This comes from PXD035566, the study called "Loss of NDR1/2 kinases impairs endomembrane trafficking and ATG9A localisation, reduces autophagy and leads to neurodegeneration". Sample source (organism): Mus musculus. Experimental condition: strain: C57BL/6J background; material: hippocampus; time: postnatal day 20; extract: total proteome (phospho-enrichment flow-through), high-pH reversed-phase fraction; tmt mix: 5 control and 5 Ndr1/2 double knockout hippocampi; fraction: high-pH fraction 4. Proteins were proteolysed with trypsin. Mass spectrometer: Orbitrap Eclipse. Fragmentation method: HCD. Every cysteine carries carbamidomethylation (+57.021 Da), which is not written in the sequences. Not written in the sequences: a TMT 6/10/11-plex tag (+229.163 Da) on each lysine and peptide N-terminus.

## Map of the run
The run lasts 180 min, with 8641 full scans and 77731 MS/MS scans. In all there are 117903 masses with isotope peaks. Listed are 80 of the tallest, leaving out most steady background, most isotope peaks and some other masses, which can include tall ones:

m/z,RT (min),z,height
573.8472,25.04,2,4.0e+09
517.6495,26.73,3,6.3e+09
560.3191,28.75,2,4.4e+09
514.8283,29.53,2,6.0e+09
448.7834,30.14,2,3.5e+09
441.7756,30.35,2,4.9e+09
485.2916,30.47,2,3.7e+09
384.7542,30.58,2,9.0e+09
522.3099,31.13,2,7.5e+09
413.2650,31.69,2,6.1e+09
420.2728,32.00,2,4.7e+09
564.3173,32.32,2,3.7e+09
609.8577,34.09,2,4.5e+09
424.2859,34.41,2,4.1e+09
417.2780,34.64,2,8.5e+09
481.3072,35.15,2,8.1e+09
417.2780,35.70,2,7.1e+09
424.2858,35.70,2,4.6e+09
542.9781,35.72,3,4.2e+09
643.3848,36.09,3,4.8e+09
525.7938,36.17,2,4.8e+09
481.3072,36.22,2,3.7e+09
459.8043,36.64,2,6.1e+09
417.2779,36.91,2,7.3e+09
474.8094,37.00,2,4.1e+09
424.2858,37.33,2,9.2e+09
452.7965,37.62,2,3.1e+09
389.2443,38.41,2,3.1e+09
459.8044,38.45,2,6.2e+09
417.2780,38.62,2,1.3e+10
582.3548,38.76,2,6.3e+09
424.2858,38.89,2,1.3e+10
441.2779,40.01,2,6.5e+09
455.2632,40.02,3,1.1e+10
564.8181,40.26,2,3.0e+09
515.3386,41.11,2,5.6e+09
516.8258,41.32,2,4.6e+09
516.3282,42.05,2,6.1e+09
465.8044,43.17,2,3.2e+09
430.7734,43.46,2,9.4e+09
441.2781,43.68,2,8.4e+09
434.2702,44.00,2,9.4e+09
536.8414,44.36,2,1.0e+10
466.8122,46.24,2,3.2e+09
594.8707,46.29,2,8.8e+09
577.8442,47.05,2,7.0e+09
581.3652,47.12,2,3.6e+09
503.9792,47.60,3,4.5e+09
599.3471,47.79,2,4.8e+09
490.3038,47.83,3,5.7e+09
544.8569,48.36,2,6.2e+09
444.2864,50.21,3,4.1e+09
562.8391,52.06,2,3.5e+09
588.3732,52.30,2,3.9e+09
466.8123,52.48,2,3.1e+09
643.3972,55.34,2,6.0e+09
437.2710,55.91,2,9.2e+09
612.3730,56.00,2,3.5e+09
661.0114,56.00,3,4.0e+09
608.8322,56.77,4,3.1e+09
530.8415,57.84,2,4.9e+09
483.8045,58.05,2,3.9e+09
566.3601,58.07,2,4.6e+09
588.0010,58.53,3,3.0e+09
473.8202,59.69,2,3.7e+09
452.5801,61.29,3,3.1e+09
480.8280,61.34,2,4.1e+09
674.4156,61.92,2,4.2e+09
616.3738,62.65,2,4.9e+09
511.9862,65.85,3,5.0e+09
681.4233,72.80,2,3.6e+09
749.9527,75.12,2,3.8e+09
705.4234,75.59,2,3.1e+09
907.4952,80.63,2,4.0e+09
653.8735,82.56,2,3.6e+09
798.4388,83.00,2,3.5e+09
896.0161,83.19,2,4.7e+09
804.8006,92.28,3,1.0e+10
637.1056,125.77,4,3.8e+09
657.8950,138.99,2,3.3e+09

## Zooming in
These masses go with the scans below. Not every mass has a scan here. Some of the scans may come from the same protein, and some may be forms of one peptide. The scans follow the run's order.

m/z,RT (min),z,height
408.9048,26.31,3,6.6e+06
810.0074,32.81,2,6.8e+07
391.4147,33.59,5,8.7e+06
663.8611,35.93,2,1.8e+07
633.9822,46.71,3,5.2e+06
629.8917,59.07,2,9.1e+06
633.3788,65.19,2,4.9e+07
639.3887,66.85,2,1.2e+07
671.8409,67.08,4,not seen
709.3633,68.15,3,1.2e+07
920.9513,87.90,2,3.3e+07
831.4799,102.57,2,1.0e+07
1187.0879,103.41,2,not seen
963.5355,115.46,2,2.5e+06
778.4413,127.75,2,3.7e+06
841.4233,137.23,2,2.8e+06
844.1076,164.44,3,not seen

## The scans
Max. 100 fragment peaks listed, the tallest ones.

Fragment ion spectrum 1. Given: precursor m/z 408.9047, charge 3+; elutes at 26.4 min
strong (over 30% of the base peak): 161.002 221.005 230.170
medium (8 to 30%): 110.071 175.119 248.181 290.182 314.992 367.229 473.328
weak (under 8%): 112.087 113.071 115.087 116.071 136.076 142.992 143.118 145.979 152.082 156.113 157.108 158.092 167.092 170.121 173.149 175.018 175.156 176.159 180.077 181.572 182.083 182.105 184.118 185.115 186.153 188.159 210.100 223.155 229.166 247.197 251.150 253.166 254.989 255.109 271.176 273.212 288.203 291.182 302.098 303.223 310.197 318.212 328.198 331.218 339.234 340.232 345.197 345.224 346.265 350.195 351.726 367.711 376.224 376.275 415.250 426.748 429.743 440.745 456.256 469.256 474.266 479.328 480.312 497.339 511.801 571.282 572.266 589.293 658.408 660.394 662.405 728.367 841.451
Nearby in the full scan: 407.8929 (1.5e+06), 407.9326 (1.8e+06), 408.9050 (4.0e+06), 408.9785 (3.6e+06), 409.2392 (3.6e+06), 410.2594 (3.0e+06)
Interpreted peaks:
175.12 → y(1) +R
288.20 → y(2) +L
345.22 → y(3) +G
474.27 → y(4) +E
589.29 → y(5) +D
429.74 → y(7)++ +LR
367.23 → b(1) +H
184.12 → b(1)++
480.31 → b(2) +L
376.22 → b(4)++ +RD
440.75 → b(5)++ +E
469.26 → b(6)++ +G
157.11 → y(1)-H2O
158.09 → y(1)-NH3
271.18 → y(2)-NH3
328.20 → y(3)-NH3
456.26 → y(4)-H2O
571.28 → y(5)-H2O
572.27 → y(5)-NH3
728.37 → y(6)-NH3
841.45 → y(7)-NH3
310.20 → b(3)-NH3++
367.71 → b(4)-NH3++
339.23 → a(1)
302.10 → DEG internal
110.07 → imm. H
112.09 → imm. R-NH3
230.17 → whole tag
Best match: HLRDEGLR
Probability correct: 99%

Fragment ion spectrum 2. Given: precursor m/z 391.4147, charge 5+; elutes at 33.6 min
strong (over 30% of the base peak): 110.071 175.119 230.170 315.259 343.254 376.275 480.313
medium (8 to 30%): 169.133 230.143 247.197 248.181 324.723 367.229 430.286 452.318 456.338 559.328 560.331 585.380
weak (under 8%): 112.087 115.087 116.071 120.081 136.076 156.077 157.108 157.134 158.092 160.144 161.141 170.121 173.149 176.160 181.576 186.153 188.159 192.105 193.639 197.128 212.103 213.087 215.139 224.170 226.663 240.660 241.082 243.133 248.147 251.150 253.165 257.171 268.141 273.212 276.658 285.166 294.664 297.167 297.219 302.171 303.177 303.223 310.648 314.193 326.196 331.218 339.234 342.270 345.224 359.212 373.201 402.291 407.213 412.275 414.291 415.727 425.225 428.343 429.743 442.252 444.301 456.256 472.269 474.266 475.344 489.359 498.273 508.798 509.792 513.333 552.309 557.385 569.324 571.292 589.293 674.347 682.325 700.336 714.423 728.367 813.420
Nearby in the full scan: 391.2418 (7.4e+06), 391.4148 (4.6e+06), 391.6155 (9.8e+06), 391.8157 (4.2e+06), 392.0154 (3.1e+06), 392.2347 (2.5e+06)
Relative to scan 1, the neutral mass is about 728.34 Da heavier. Shared peaks include that scan's y(1), y(3), y(4), y(5) and y(7)++.
Interpreted peaks:
175.12 → y(1) +R
345.22 → y(3) +GL
474.27 → y(4) +E
589.29 → y(5) +D
373.20 → y(6)++ +R
429.74 → y(7)++ +L
498.27 → y(8)++ +H
343.25 → b(1) +L
430.29 → b(2) +S
559.33 → b(3) +E
157.11 → y(1)-H2O
158.09 → y(1)-NH3
456.26 → y(4)-H2O
728.37 → y(6)-NH3
412.28 → b(2)-H2O
315.26 → a(1)
402.29 → a(2)
110.07 → imm. H
112.09 → imm. R-NH3
230.17 → whole tag
Best match: LSEENRHLRDEGLR
Probability correct: 99%

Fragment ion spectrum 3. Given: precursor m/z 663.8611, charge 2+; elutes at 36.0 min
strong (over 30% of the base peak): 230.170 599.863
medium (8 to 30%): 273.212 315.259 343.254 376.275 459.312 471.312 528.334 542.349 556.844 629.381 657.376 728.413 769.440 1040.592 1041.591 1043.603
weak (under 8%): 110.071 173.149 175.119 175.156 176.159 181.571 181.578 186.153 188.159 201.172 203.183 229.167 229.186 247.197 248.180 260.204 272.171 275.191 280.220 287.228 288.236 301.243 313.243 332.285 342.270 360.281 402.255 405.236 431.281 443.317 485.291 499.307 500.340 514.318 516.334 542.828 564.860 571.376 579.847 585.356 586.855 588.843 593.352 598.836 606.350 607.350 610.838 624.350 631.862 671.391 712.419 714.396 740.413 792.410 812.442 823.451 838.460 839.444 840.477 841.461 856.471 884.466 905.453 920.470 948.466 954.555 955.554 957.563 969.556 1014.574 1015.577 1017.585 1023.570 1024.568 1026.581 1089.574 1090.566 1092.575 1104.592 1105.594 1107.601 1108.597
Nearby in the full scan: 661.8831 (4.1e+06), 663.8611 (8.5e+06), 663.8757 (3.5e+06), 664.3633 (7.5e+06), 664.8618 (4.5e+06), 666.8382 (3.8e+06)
Interpreted peaks:
376.28 → y(1) +K
343.25 → b(1) +L
471.31 → b(2) +Q
528.33 → b(3) +G
657.38 → b(4) +E
459.31 → y(2)-CH4SO
606.35 → y(3)-CH4SO
792.41 → y(5)-CH4SO
920.47 → y(6)-CH4SO
740.41 → b(5)-CH4SO
315.26 → a(1)
443.32 → a(2)
500.34 → a(3)
629.38 → a(4)
631.86 → parent-CH4SO++
230.17 → whole tag
Best match: LQGEM(ox)M(ox)K
Probability correct: 98%

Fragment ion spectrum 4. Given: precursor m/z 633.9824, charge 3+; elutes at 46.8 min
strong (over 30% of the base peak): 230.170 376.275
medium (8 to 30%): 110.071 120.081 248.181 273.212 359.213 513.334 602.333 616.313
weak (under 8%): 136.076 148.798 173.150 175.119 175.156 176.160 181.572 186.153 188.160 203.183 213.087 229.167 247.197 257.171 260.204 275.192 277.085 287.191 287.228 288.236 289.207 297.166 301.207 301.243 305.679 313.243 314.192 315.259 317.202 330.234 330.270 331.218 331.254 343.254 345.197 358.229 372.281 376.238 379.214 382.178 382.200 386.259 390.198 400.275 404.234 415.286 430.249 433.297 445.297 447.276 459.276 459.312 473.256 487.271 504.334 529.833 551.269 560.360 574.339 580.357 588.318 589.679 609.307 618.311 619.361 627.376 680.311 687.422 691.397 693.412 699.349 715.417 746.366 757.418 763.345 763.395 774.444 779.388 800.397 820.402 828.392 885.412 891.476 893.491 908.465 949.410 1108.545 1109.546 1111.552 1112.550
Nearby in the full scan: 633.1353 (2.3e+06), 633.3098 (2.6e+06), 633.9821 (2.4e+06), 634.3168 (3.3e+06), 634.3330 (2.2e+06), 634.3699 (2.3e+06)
Interpreted peaks:
376.28 → y(1) +K
513.33 → y(2) +H
257.17 → y(2)++
627.38 → y(3) +N
314.19 → y(3)++
774.44 → y(4) +F
317.20 → b(1) +S
404.23 → b(2) +S
551.27 → b(3) +M(ox)
680.31 → b(4) +E
305.68 → y(3)-NH3++
757.42 → y(4)-NH3
379.21 → y(4)-NH3++
487.27 → b(3)-CH4SO
616.31 → b(4)-CH4SO
763.35 → b(5)-CH4SO
949.41 → b(7)-CH4SO
289.21 → a(1)
376.24 → a(2)
110.07 → imm. H
120.08 → imm. F
230.17 → whole tag
Best match: SSM(ox)EM(ox)EGIFNHK
Probability correct: 99%

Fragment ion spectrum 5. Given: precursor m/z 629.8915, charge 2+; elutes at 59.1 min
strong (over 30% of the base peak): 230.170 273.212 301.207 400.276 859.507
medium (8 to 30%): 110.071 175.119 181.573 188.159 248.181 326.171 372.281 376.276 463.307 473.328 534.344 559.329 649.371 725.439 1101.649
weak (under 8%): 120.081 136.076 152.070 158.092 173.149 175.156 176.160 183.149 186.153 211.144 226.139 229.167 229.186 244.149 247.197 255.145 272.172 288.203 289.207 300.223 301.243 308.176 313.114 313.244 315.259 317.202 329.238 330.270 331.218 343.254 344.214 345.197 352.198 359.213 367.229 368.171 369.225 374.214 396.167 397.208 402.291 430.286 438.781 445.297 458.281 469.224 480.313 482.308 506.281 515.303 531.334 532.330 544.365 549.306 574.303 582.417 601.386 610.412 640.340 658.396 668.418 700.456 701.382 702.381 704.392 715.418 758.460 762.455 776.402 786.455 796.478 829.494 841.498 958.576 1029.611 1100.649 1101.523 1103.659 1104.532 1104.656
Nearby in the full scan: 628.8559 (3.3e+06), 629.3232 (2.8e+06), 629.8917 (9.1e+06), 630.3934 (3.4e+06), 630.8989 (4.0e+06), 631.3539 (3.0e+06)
Interpreted peaks:
376.28 → y(1) +K
463.31 → y(2) +S
534.34 → y(3) +A
649.37 → y(4) +N(deam)
762.46 → y(5) +L
859.51 → y(6) +P
958.58 → y(7) +V
301.21 → b(1) +A
400.28 → b(2) +V
610.41 → b(4) +PL
725.44 → b(5) +N(deam)
796.48 → b(6) +A
445.30 → y(2)-H2O
841.50 → y(6)-H2O
273.21 → a(1)
372.28 → a(2)
582.42 → a(4)
183.15 → PL-CO internal
211.14 → PL internal
326.17 → PLN(deam) internal
397.21 → PLN(deam)A internal
230.17 → whole tag
Best match: AVPLN(deam)ASK
Probability correct: 99%

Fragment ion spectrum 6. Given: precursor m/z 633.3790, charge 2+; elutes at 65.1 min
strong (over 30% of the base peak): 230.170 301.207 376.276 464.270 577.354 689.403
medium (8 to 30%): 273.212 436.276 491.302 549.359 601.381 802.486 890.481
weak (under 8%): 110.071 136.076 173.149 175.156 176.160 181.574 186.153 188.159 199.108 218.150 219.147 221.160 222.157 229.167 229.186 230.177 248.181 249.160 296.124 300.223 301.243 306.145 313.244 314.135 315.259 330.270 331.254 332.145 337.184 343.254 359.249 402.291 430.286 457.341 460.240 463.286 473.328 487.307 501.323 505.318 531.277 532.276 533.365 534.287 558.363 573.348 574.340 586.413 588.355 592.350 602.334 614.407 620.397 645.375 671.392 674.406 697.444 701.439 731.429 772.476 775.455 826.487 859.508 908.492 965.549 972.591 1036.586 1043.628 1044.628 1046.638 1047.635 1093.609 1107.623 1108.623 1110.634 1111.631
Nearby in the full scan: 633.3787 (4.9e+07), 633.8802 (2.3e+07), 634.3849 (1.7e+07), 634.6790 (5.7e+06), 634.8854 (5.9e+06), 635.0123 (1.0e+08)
Interpreted peaks:
376.28 → y(1) +K
491.30 → y(2) +D
592.35 → y(3) +T
689.40 → y(4) +P
802.49 → y(5) +L
965.55 → y(6) +Y
301.21 → b(1) +A
464.27 → b(2) +Y
577.35 → b(3) +L
674.41 → b(4) +P
775.46 → b(5) +T
890.48 → b(6) +D
359.25 → y(1)-NH3
574.34 → y(3)-H2O
671.39 → y(4)-H2O
273.21 → a(1)
436.28 → a(2)
549.36 → a(3)
199.11 → PT internal
296.12 → PTD-H2O internal
314.14 → PTD internal
136.08 → imm. Y
230.17 → whole tag
Best match: AYLPTDK
Probability correct: 99%

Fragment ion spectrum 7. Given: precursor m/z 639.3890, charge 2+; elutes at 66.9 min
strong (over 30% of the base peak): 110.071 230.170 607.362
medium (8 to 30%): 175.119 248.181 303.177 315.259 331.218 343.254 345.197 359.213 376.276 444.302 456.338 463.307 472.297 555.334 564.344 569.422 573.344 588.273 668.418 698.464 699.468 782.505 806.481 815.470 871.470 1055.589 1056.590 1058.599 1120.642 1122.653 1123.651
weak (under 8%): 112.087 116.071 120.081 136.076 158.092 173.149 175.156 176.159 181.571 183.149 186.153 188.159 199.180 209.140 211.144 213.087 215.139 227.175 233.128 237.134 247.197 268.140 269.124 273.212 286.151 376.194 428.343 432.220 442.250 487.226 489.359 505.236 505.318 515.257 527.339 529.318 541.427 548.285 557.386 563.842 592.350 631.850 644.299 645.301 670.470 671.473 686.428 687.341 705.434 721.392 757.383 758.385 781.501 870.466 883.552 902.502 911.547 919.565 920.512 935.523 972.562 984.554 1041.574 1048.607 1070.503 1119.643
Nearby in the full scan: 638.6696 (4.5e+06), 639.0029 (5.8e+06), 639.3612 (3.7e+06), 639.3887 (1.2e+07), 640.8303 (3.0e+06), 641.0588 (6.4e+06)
Interpreted peaks:
376.28 → y(1) +K
463.31 → y(2) +S
592.35 → y(3) +E
705.43 → y(4) +L
806.48 → y(5) +T
919.57 → y(6) +I
359.21 → b(1) +E
472.30 → b(2) +I
573.34 → b(3) +T
686.43 → b(4) +L
815.47 → b(5) +E
902.50 → b(6) +S
555.33 → b(3)-H2O
668.42 → b(4)-H2O
331.22 → a(1)
444.30 → a(2)
230.17 → whole tag
Best match: EITLESK
Probability correct: 99%

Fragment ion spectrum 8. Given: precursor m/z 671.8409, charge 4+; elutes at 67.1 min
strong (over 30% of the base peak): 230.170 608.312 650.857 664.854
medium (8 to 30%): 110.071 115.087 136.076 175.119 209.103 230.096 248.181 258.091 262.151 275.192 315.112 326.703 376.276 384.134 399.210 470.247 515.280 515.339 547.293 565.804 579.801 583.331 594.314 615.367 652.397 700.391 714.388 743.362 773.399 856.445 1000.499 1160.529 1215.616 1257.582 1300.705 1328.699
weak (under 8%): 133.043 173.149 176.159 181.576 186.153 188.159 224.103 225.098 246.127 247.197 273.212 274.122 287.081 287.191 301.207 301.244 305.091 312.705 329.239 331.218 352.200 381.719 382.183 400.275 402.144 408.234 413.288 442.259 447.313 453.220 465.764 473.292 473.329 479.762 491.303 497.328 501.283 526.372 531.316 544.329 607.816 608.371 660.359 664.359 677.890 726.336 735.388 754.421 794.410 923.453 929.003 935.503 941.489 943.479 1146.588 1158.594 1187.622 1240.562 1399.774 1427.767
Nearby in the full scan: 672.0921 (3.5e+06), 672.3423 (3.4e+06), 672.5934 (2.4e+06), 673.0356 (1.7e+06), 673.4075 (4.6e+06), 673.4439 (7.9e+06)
Interpreted peaks:
175.12 → y(1) +R
262.15 → y(2) +S
399.21 → y(3) +H
470.25 → y(4) +A
583.33 → y(5) +I
743.36 → y(6) +C
856.45 → y(7) +L
943.48 → y(8) +S
1000.50 → y(9) +G
1160.53 → y(10) +C
1257.58 → y(11) +P
331.22 → b(1) +T
547.29 → b(3) +TD
352.20 → b(4)++ +R
479.76 → b(7)++ +SPA
515.28 → b(8)++ +A
1158.59 → b(9) +E
579.80 → b(9)++
1215.62 → b(10) +G
608.31 → b(10)++
1328.70 → b(11) +L
664.85 → b(11)++
1427.77 → b(12) +V
714.39 → b(12)++
382.18 → y(3)-NH3
453.22 → y(4)-NH3
726.34 → y(6)-NH3
1240.56 → y(11)-NH3
773.40 → b(5)-NH3
941.49 → b(7)-NH3
1187.62 → a(10)
1300.71 → a(11)
1399.77 → a(12)
209.10 → AH internal
225.10 → HS internal
230.10 → PC-CO internal
246.13 → LC-CO internal
258.09 → PC internal
274.12 → LC internal
287.08 → CGS-H2O internal
305.09 → CGS internal
315.11 → PCG internal
402.14 → PCGS internal
110.07 → imm. H
133.04 → imm. C(cam)
230.17 → whole tag
Best match: TTDRSPAAEGLVPCGSLCIAHSR
Probability correct: 99%

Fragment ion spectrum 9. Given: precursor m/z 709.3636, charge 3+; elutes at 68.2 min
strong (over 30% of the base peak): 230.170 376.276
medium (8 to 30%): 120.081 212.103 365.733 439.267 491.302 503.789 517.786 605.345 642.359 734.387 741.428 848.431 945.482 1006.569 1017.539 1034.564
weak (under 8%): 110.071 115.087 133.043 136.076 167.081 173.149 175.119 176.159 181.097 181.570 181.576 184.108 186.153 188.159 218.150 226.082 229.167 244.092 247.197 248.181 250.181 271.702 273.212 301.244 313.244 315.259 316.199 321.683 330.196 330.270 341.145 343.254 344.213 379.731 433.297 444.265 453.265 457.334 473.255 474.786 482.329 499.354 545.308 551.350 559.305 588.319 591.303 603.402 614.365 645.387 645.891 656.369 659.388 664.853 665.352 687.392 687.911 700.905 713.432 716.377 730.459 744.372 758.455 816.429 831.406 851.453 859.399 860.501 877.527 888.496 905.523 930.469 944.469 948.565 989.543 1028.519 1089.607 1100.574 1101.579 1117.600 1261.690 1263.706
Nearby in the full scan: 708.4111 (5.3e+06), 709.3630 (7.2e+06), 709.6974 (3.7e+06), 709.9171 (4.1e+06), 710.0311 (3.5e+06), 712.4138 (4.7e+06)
Interpreted peaks:
376.28 → y(1) +K
491.30 → y(2) +D
605.35 → y(3) +N
734.39 → y(4) +E
848.43 → y(5) +N
945.48 → y(6) +P
343.25 → b(1) +L
499.35 → b(2) +R
250.18 → b(2)++
659.39 → b(3) +C
330.20 → b(3)++
758.46 → b(4) +V
379.73 → b(4)++
905.52 → b(5) +F
453.27 → b(5)++
1034.56 → b(6) +E
517.79 → b(6)++
591.30 → b(7)++ +M(ox)
588.32 → y(3)-NH3
716.38 → y(4)-H2O
831.41 → y(5)-NH3
1028.52 → y(7)-CH4SO
482.33 → b(2)-NH3
642.36 → b(3)-NH3
321.68 → b(3)-NH3++
741.43 → b(4)-NH3
888.50 → b(5)-NH3
1017.54 → b(6)-NH3
1117.60 → b(7)-CH4SO
315.26 → a(1)
730.46 → a(4)
877.53 → a(5)
1006.57 → a(6)
184.11 → PN-CO internal
212.10 → PN internal
226.08 → NE-H2O internal
244.09 → NE internal
341.15 → PNE internal
120.08 → imm. F
133.04 → imm. C(cam)
230.17 → whole tag
Best match: LRCVFEM(ox)PNENDK
Probability correct: 99%

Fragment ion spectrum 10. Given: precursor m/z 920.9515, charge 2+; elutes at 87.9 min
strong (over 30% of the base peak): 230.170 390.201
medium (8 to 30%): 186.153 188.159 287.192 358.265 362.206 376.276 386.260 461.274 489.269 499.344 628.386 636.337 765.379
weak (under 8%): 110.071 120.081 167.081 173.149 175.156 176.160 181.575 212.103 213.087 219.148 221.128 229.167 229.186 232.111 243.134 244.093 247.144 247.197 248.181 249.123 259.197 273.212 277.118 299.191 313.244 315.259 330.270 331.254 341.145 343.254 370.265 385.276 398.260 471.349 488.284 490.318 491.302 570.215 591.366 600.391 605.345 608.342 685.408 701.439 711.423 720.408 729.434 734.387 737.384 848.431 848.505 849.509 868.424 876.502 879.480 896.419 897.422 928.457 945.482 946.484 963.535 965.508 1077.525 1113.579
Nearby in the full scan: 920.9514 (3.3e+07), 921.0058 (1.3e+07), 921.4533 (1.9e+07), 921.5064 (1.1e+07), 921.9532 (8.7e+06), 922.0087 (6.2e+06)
Compared with scan 9, the neutral mass is about 285.18 Da lighter. Recurring here: scan 9's y(1), y(2), y(3), y(4), y(5) and y(6).
Interpreted peaks:
376.28 → y(1) +K
491.30 → y(2) +D
605.35 → y(3) +N
734.39 → y(4) +E
848.43 → y(5) +N
945.48 → y(6) +P
390.20 → b(1) +C
489.27 → b(2) +V
636.34 → b(3) +F
765.38 → b(4) +E
896.42 → b(5) +M
358.27 → y(1)-H2O
928.46 → y(6)-NH3
362.21 → a(1)
461.27 → a(2)
608.34 → a(3)
737.38 → a(4)
868.42 → a(5)
341.15 → PNE internal
570.22 → PNEND internal
120.08 → imm. F
230.17 → whole tag
897.42 → b(5) isotope
946.48 → y(6) isotope
Best match: CVFEMPNENDK
Probability correct: 99%
Probable co-eluting peptide: GVLETFSGTETNK/2 at m/z 921.01, with b(2) 386.26, y(2) 490.32, b(3) 499.34, y(3) 591.37, b(4) 628.39, y(4) 720.41, b(5) 729.43, b(6) 876.50, b(7) 963.54, y(7) 965.51

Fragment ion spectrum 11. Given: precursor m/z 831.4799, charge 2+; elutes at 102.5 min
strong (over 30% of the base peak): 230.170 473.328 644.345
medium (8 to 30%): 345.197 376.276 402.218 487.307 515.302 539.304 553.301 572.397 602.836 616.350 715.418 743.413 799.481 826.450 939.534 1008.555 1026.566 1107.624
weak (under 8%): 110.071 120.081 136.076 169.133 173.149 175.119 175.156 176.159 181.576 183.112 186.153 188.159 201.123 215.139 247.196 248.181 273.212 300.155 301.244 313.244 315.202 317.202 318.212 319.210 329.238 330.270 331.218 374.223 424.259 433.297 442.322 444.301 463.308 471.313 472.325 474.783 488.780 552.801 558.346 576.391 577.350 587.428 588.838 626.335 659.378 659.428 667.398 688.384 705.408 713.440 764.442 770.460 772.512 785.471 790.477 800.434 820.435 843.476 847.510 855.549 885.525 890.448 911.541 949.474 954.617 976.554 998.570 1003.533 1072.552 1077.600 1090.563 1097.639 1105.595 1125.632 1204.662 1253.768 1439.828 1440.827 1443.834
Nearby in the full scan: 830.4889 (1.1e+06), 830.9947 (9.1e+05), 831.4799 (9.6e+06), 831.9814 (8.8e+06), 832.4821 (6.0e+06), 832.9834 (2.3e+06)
Interpreted peaks:
376.28 → y(1) +K
473.33 → y(2) +P
572.40 → y(3) +V
659.43 → y(4) +S
772.51 → y(5) +L
345.20 → b(1) +D
402.22 → b(2) +G
515.30 → b(3) +L
644.35 → b(4) +E
743.41 → b(5) +V
890.45 → b(6) +M(ox)
1003.53 → b(7) +L
1090.56 → b(8) +S
855.55 → y(6)-CH4SO
954.62 → y(7)-CH4SO
1253.77 → y(10)-CH4SO
626.34 → b(4)-H2O
826.45 → b(6)-CH4SO
939.53 → b(7)-CH4SO
1026.57 → b(8)-CH4SO
1072.55 → b(8)-H2O
1125.63 → b(9)-CH4SO
317.20 → a(1)
374.22 → a(2)
487.31 → a(3)
616.35 → a(4)
715.42 → a(5)
799.48 → parent-CH4SO++
183.11 → LS-H2O internal
201.12 → LS internal
300.16 → GLE internal
230.17 → whole tag
Best match: DGLEVM(ox)LSVPK
Probability correct: 99%

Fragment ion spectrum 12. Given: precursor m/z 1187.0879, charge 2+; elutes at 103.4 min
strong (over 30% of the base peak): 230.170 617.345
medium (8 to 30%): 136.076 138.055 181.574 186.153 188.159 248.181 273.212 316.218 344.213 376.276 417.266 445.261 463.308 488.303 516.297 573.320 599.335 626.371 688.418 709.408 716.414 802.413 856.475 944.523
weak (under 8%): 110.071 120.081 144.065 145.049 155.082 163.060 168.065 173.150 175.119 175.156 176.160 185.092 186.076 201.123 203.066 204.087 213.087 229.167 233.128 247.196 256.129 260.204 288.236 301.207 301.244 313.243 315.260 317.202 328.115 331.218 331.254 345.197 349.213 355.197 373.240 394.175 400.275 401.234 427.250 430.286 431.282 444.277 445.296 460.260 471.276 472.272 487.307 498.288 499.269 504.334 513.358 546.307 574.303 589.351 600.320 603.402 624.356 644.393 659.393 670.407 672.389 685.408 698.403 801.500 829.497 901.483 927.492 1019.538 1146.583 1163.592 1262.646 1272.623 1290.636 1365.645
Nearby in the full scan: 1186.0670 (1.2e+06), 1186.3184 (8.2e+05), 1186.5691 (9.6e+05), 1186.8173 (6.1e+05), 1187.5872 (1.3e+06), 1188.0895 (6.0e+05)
Interpreted peaks:
376.28 → y(1) +K
463.31 → y(2) +S
626.37 → y(3) +Y
344.21 → b(1) +N
445.26 → b(2) +T
516.30 → b(3) +A
617.35 → b(4) +T
716.41 → b(5) +V
829.50 → b(6) +L
944.52 → b(7) +D
1146.58 → b(9) +SD
1290.64 → b(11) +GS
445.30 → y(2)-H2O
709.41 → y(4)-CH4SO
856.48 → y(5)-CH4SO
1019.54 → y(6)-CH4SO
1163.59 → y(8)-CH4SO
1365.65 → y(10)-CH4SO
427.25 → b(2)-H2O
498.29 → b(3)-H2O
499.27 → b(3)-NH3
599.34 → b(4)-H2O
600.32 → b(4)-NH3
698.40 → b(5)-H2O
927.49 → b(7)-NH3
1272.62 → b(11)-H2O
316.22 → a(1)
417.27 → a(2)
488.30 → a(3)
589.35 → a(4)
688.42 → a(5)
801.50 → a(6)
1262.65 → a(11)
201.12 → TV internal
203.07 → DS internal
120.08 → imm. F
136.08 → imm. Y
230.17 → whole tag
Best match: NTATVLDSDGSYFM(ox)YSK
Probability correct: 99%

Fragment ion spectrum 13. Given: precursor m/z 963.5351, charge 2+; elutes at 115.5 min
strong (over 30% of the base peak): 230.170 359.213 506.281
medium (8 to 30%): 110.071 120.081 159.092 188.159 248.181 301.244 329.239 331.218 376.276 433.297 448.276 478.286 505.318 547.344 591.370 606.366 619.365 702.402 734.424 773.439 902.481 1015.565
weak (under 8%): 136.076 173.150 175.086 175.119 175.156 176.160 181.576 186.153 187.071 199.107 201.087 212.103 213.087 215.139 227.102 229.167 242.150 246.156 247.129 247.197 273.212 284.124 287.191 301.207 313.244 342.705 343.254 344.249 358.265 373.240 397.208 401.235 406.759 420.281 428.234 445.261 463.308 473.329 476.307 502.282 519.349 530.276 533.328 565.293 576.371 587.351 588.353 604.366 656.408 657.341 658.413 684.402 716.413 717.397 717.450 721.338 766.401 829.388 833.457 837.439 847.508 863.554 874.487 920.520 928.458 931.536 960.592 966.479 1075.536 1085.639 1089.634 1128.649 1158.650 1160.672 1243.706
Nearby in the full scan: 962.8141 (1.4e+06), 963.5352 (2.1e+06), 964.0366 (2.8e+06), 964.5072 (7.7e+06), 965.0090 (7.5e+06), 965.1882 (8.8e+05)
Interpreted peaks:
376.28 → y(1) +K
505.32 → y(2) +E
606.37 → y(3) +T
734.42 → y(4) +Q
847.51 → y(5) +L
960.59 → y(6) +L
1089.63 → y(7) +E
1160.67 → y(8) +A
359.21 → b(1) +E
506.28 → b(2) +F
619.37 → b(3) +I
766.40 → b(4) +M(ox)
837.44 → b(5) +A
966.48 → b(6) +E
358.27 → y(1)-H2O
588.35 → y(3)-H2O
716.41 → y(4)-H2O
717.40 → y(4)-NH3
1243.71 → y(9)-CH4SO
702.40 → b(4)-CH4SO
773.44 → b(5)-CH4SO
902.48 → b(6)-CH4SO
1015.57 → b(7)-CH4SO
1128.65 → b(8)-CH4SO
331.22 → a(1)
478.29 → a(2)
591.37 → a(3)
931.54 → parent-CH4SO++
120.08 → imm. F
230.17 → whole tag
Best match: EFIM(ox)AELLQTEK
Probability correct: 50%
Alternatives: EFIM(ox)AELIQTEK - 50%

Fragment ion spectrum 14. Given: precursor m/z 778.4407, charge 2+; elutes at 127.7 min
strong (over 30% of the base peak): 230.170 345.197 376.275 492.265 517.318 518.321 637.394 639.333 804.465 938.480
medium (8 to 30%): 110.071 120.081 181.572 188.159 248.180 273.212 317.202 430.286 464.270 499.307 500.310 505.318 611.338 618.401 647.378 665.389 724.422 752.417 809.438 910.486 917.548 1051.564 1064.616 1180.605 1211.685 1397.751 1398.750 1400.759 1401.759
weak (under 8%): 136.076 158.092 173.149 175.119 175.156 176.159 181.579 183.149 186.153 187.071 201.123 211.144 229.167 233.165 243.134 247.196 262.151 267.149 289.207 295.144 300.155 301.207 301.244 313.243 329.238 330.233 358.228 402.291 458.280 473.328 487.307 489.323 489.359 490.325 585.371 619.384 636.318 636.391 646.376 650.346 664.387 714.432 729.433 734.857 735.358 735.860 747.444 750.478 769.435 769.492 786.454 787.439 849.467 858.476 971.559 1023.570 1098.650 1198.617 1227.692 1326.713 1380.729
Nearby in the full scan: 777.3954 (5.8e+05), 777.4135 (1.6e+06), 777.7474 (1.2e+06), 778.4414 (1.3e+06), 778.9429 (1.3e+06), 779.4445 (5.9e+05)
Interpreted peaks:
376.28 → y(1) +K
505.32 → y(2) +E
618.40 → y(3) +L
747.44 → y(4) +E
804.47 → y(5) +G
917.55 → y(6) +L
1064.62 → y(7) +F
1211.69 → y(8) +F
345.20 → b(1) +D
492.27 → b(2) +F
639.33 → b(3) +F
752.42 → b(4) +L
809.44 → b(5) +G
938.48 → b(6) +E
1051.56 → b(7) +L
1180.61 → b(8) +E
487.31 → y(2)-H2O
729.43 → y(4)-H2O
786.45 → y(5)-H2O
787.44 → y(5)-NH3
317.20 → a(1)
464.27 → a(2)
611.34 → a(3)
724.42 → a(4)
910.49 → a(6)
1023.57 → a(7)
769.44 → parent-H2O++
187.07 → GE internal
243.13 → EL internal
267.15 → FF-CO internal
295.14 → FF internal
300.16 → LGE internal
120.08 → imm. F
230.17 → whole tag
Best match: DFFLGELEK
Probability correct: 99%

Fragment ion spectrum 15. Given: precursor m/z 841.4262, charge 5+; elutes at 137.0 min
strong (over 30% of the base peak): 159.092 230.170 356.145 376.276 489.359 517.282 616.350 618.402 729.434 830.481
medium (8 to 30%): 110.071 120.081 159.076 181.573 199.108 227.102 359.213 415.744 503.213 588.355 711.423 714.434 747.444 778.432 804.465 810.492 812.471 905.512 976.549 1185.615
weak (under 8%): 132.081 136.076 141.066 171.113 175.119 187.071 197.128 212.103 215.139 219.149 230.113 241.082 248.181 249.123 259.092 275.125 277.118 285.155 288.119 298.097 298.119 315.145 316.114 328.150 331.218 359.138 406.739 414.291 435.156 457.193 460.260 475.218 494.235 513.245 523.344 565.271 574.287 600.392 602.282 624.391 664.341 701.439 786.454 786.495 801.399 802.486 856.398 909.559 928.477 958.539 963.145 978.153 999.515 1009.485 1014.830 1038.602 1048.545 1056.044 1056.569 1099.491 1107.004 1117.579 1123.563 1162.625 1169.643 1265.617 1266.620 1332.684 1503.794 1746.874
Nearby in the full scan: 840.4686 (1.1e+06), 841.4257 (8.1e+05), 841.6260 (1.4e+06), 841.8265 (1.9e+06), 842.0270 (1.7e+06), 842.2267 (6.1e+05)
Interpreted peaks:
376.28 → y(1) +K
489.36 → y(2) +L
618.40 → y(3) +E
747.44 → y(4) +E
804.47 → y(5) +G
905.51 → y(6) +T
976.55 → y(7) +A
1162.63 → y(8) +W
359.21 → b(1) +E
460.26 → b(2) +T
517.28 → b(3) +G
616.35 → b(4) +V
729.43 → b(5) +I
830.48 → b(6) +T
1056.57 → b(8) +PE
1185.62 → b(9) +E
1332.68 → b(10) +F
600.39 → y(3)-H2O
786.45 → y(5)-H2O
958.54 → y(7)-H2O
711.42 → b(5)-H2O
812.47 → b(6)-H2O
331.22 → a(1)
588.36 → a(4)
701.44 → a(5)
802.49 → a(6)
141.07 → TG-H2O internal
159.08 → TG internal
171.11 → VA internal
187.07 → GE internal
197.13 → IT-H2O internal
199.11 → TP internal
212.10 → ATG-H2O internal
215.14 → IT internal
227.10 → PE internal
230.11 → ATG internal
241.08 → EE-H2O internal
249.12 → EF-CO internal
259.09 → EE internal
275.13 → HH internal
277.12 → EF internal
288.12 → TGE internal
298.10 → HC internal
315.15 → WQ internal
316.11 → GEE internal
328.15 → TPE internal
356.15 → PEE internal
359.14 → CPT internal
435.16 → HHC internal
457.19 → TPEE internal
503.21 → PEEF internal
513.25 → PTWQ internal
602.28 → PEEFV internal
110.07 → imm. H
120.08 → imm. F
159.09 → imm. W
230.17 → whole tag
Best match: ETGVITPEEFVAAGDHLVHHCPTWQWATGEELK
Probability correct: 99%

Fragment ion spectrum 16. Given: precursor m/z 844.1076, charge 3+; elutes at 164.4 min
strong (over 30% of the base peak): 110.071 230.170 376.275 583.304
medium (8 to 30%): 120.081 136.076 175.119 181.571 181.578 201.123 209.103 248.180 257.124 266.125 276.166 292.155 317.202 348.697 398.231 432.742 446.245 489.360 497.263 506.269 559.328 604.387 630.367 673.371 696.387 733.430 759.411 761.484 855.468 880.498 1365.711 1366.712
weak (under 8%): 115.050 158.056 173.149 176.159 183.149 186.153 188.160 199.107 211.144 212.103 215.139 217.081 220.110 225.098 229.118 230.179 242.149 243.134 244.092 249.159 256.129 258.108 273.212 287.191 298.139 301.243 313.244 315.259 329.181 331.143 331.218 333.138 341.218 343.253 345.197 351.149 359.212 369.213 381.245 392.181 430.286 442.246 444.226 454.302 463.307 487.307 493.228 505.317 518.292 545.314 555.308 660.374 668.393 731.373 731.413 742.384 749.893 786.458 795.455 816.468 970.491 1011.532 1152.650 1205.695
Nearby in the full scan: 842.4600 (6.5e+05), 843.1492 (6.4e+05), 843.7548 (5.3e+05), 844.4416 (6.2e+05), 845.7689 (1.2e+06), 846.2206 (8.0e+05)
Interpreted peaks:
376.28 → y(1) +K
489.36 → y(2) +L
604.39 → y(3) +D
733.43 → y(4) +E
880.50 → y(5) +F
317.20 → b(1) +S
446.25 → b(2) +E
583.30 → b(3) +H
292.16 → b(3)++
696.39 → b(4) +I
348.70 → b(4)++
795.46 → b(5) +V
398.23 → b(5)++
1011.53 → b(7) +SE
506.27 → b(7)++
432.74 → b(6)-H2O++
497.26 → b(7)-H2O++
555.31 → a(3)
668.39 → a(4)
392.18 → YID internal
493.23 → SEYI internal
110.07 → imm. H
120.08 → imm. F
136.08 → imm. Y
230.17 → whole tag
Best match: SEHIVSEYIDTFFEDLK
Probability correct: 99%

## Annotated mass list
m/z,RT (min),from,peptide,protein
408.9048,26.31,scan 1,HLRDEGLR,Vapa
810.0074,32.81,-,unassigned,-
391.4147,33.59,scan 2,LSEENRHLRDEGLR,Vapa
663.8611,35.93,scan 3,LQGEM(ox)M(ox)K,Vapa
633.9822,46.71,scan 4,SSM(ox)EM(ox)EGIFNHK,Trio
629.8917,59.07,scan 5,AVPLN(deam)ASK,Vapa
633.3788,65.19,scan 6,AYLPTDK,Atg3
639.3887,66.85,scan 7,EITLESK,Atg3
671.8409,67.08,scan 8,TTDRSPAAEGLVPCGSLCIAHSR,Trio
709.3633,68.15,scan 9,LRCVFEM(ox)PNENDK,Vapa
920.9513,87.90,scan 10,CVFEMPNENDK,Vapa
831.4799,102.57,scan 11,DGLEVM(ox)LSVPK,Trio (or a close relative)
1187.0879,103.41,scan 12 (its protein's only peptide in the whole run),NTATVLDSDGSYFM(ox)YSK,Ig gamma-2A chain C region secreted form (P01864) (rests on one peptide)
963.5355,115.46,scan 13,EFIM(ox)AELLQTEK (I or L uncertain),Trio (or a close relative)
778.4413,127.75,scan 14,DFFLGELEK,Trio
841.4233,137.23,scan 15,ETGVITPEEFVAAGDHLVHHCPTWQWATGEELK,Atg3
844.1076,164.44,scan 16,SEHIVSEYIDTFFEDLK,Trio

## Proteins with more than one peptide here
- Scans 1, 2, 3, 5, 9 and 10: 6 peptides of Vesicle-associated membrane protein-associated protein A (Vapa, Q9WV55). These scans cover residues 126-138, 147-154 and 182-202 of its 249 residues.
- Scans 4, 8, 11, 13, 14 and 16: 6 peptides of Triple functional domain protein (Trio, Q0KL02). These scans cover residues 1294-1305, 1452-1462, 1700-1734, 2028-2036 and 2068-2084 of its 3102 residues. 2 of the peptides could also come from a close relative.
- Scans 6, 7 and 15: 3 peptides of Ubiquitin-like-conjugating enzyme ATG3 (Atg3, Q9CPX6). These scans cover residues 30-62, 65-71 and 125-131 of its 314 residues.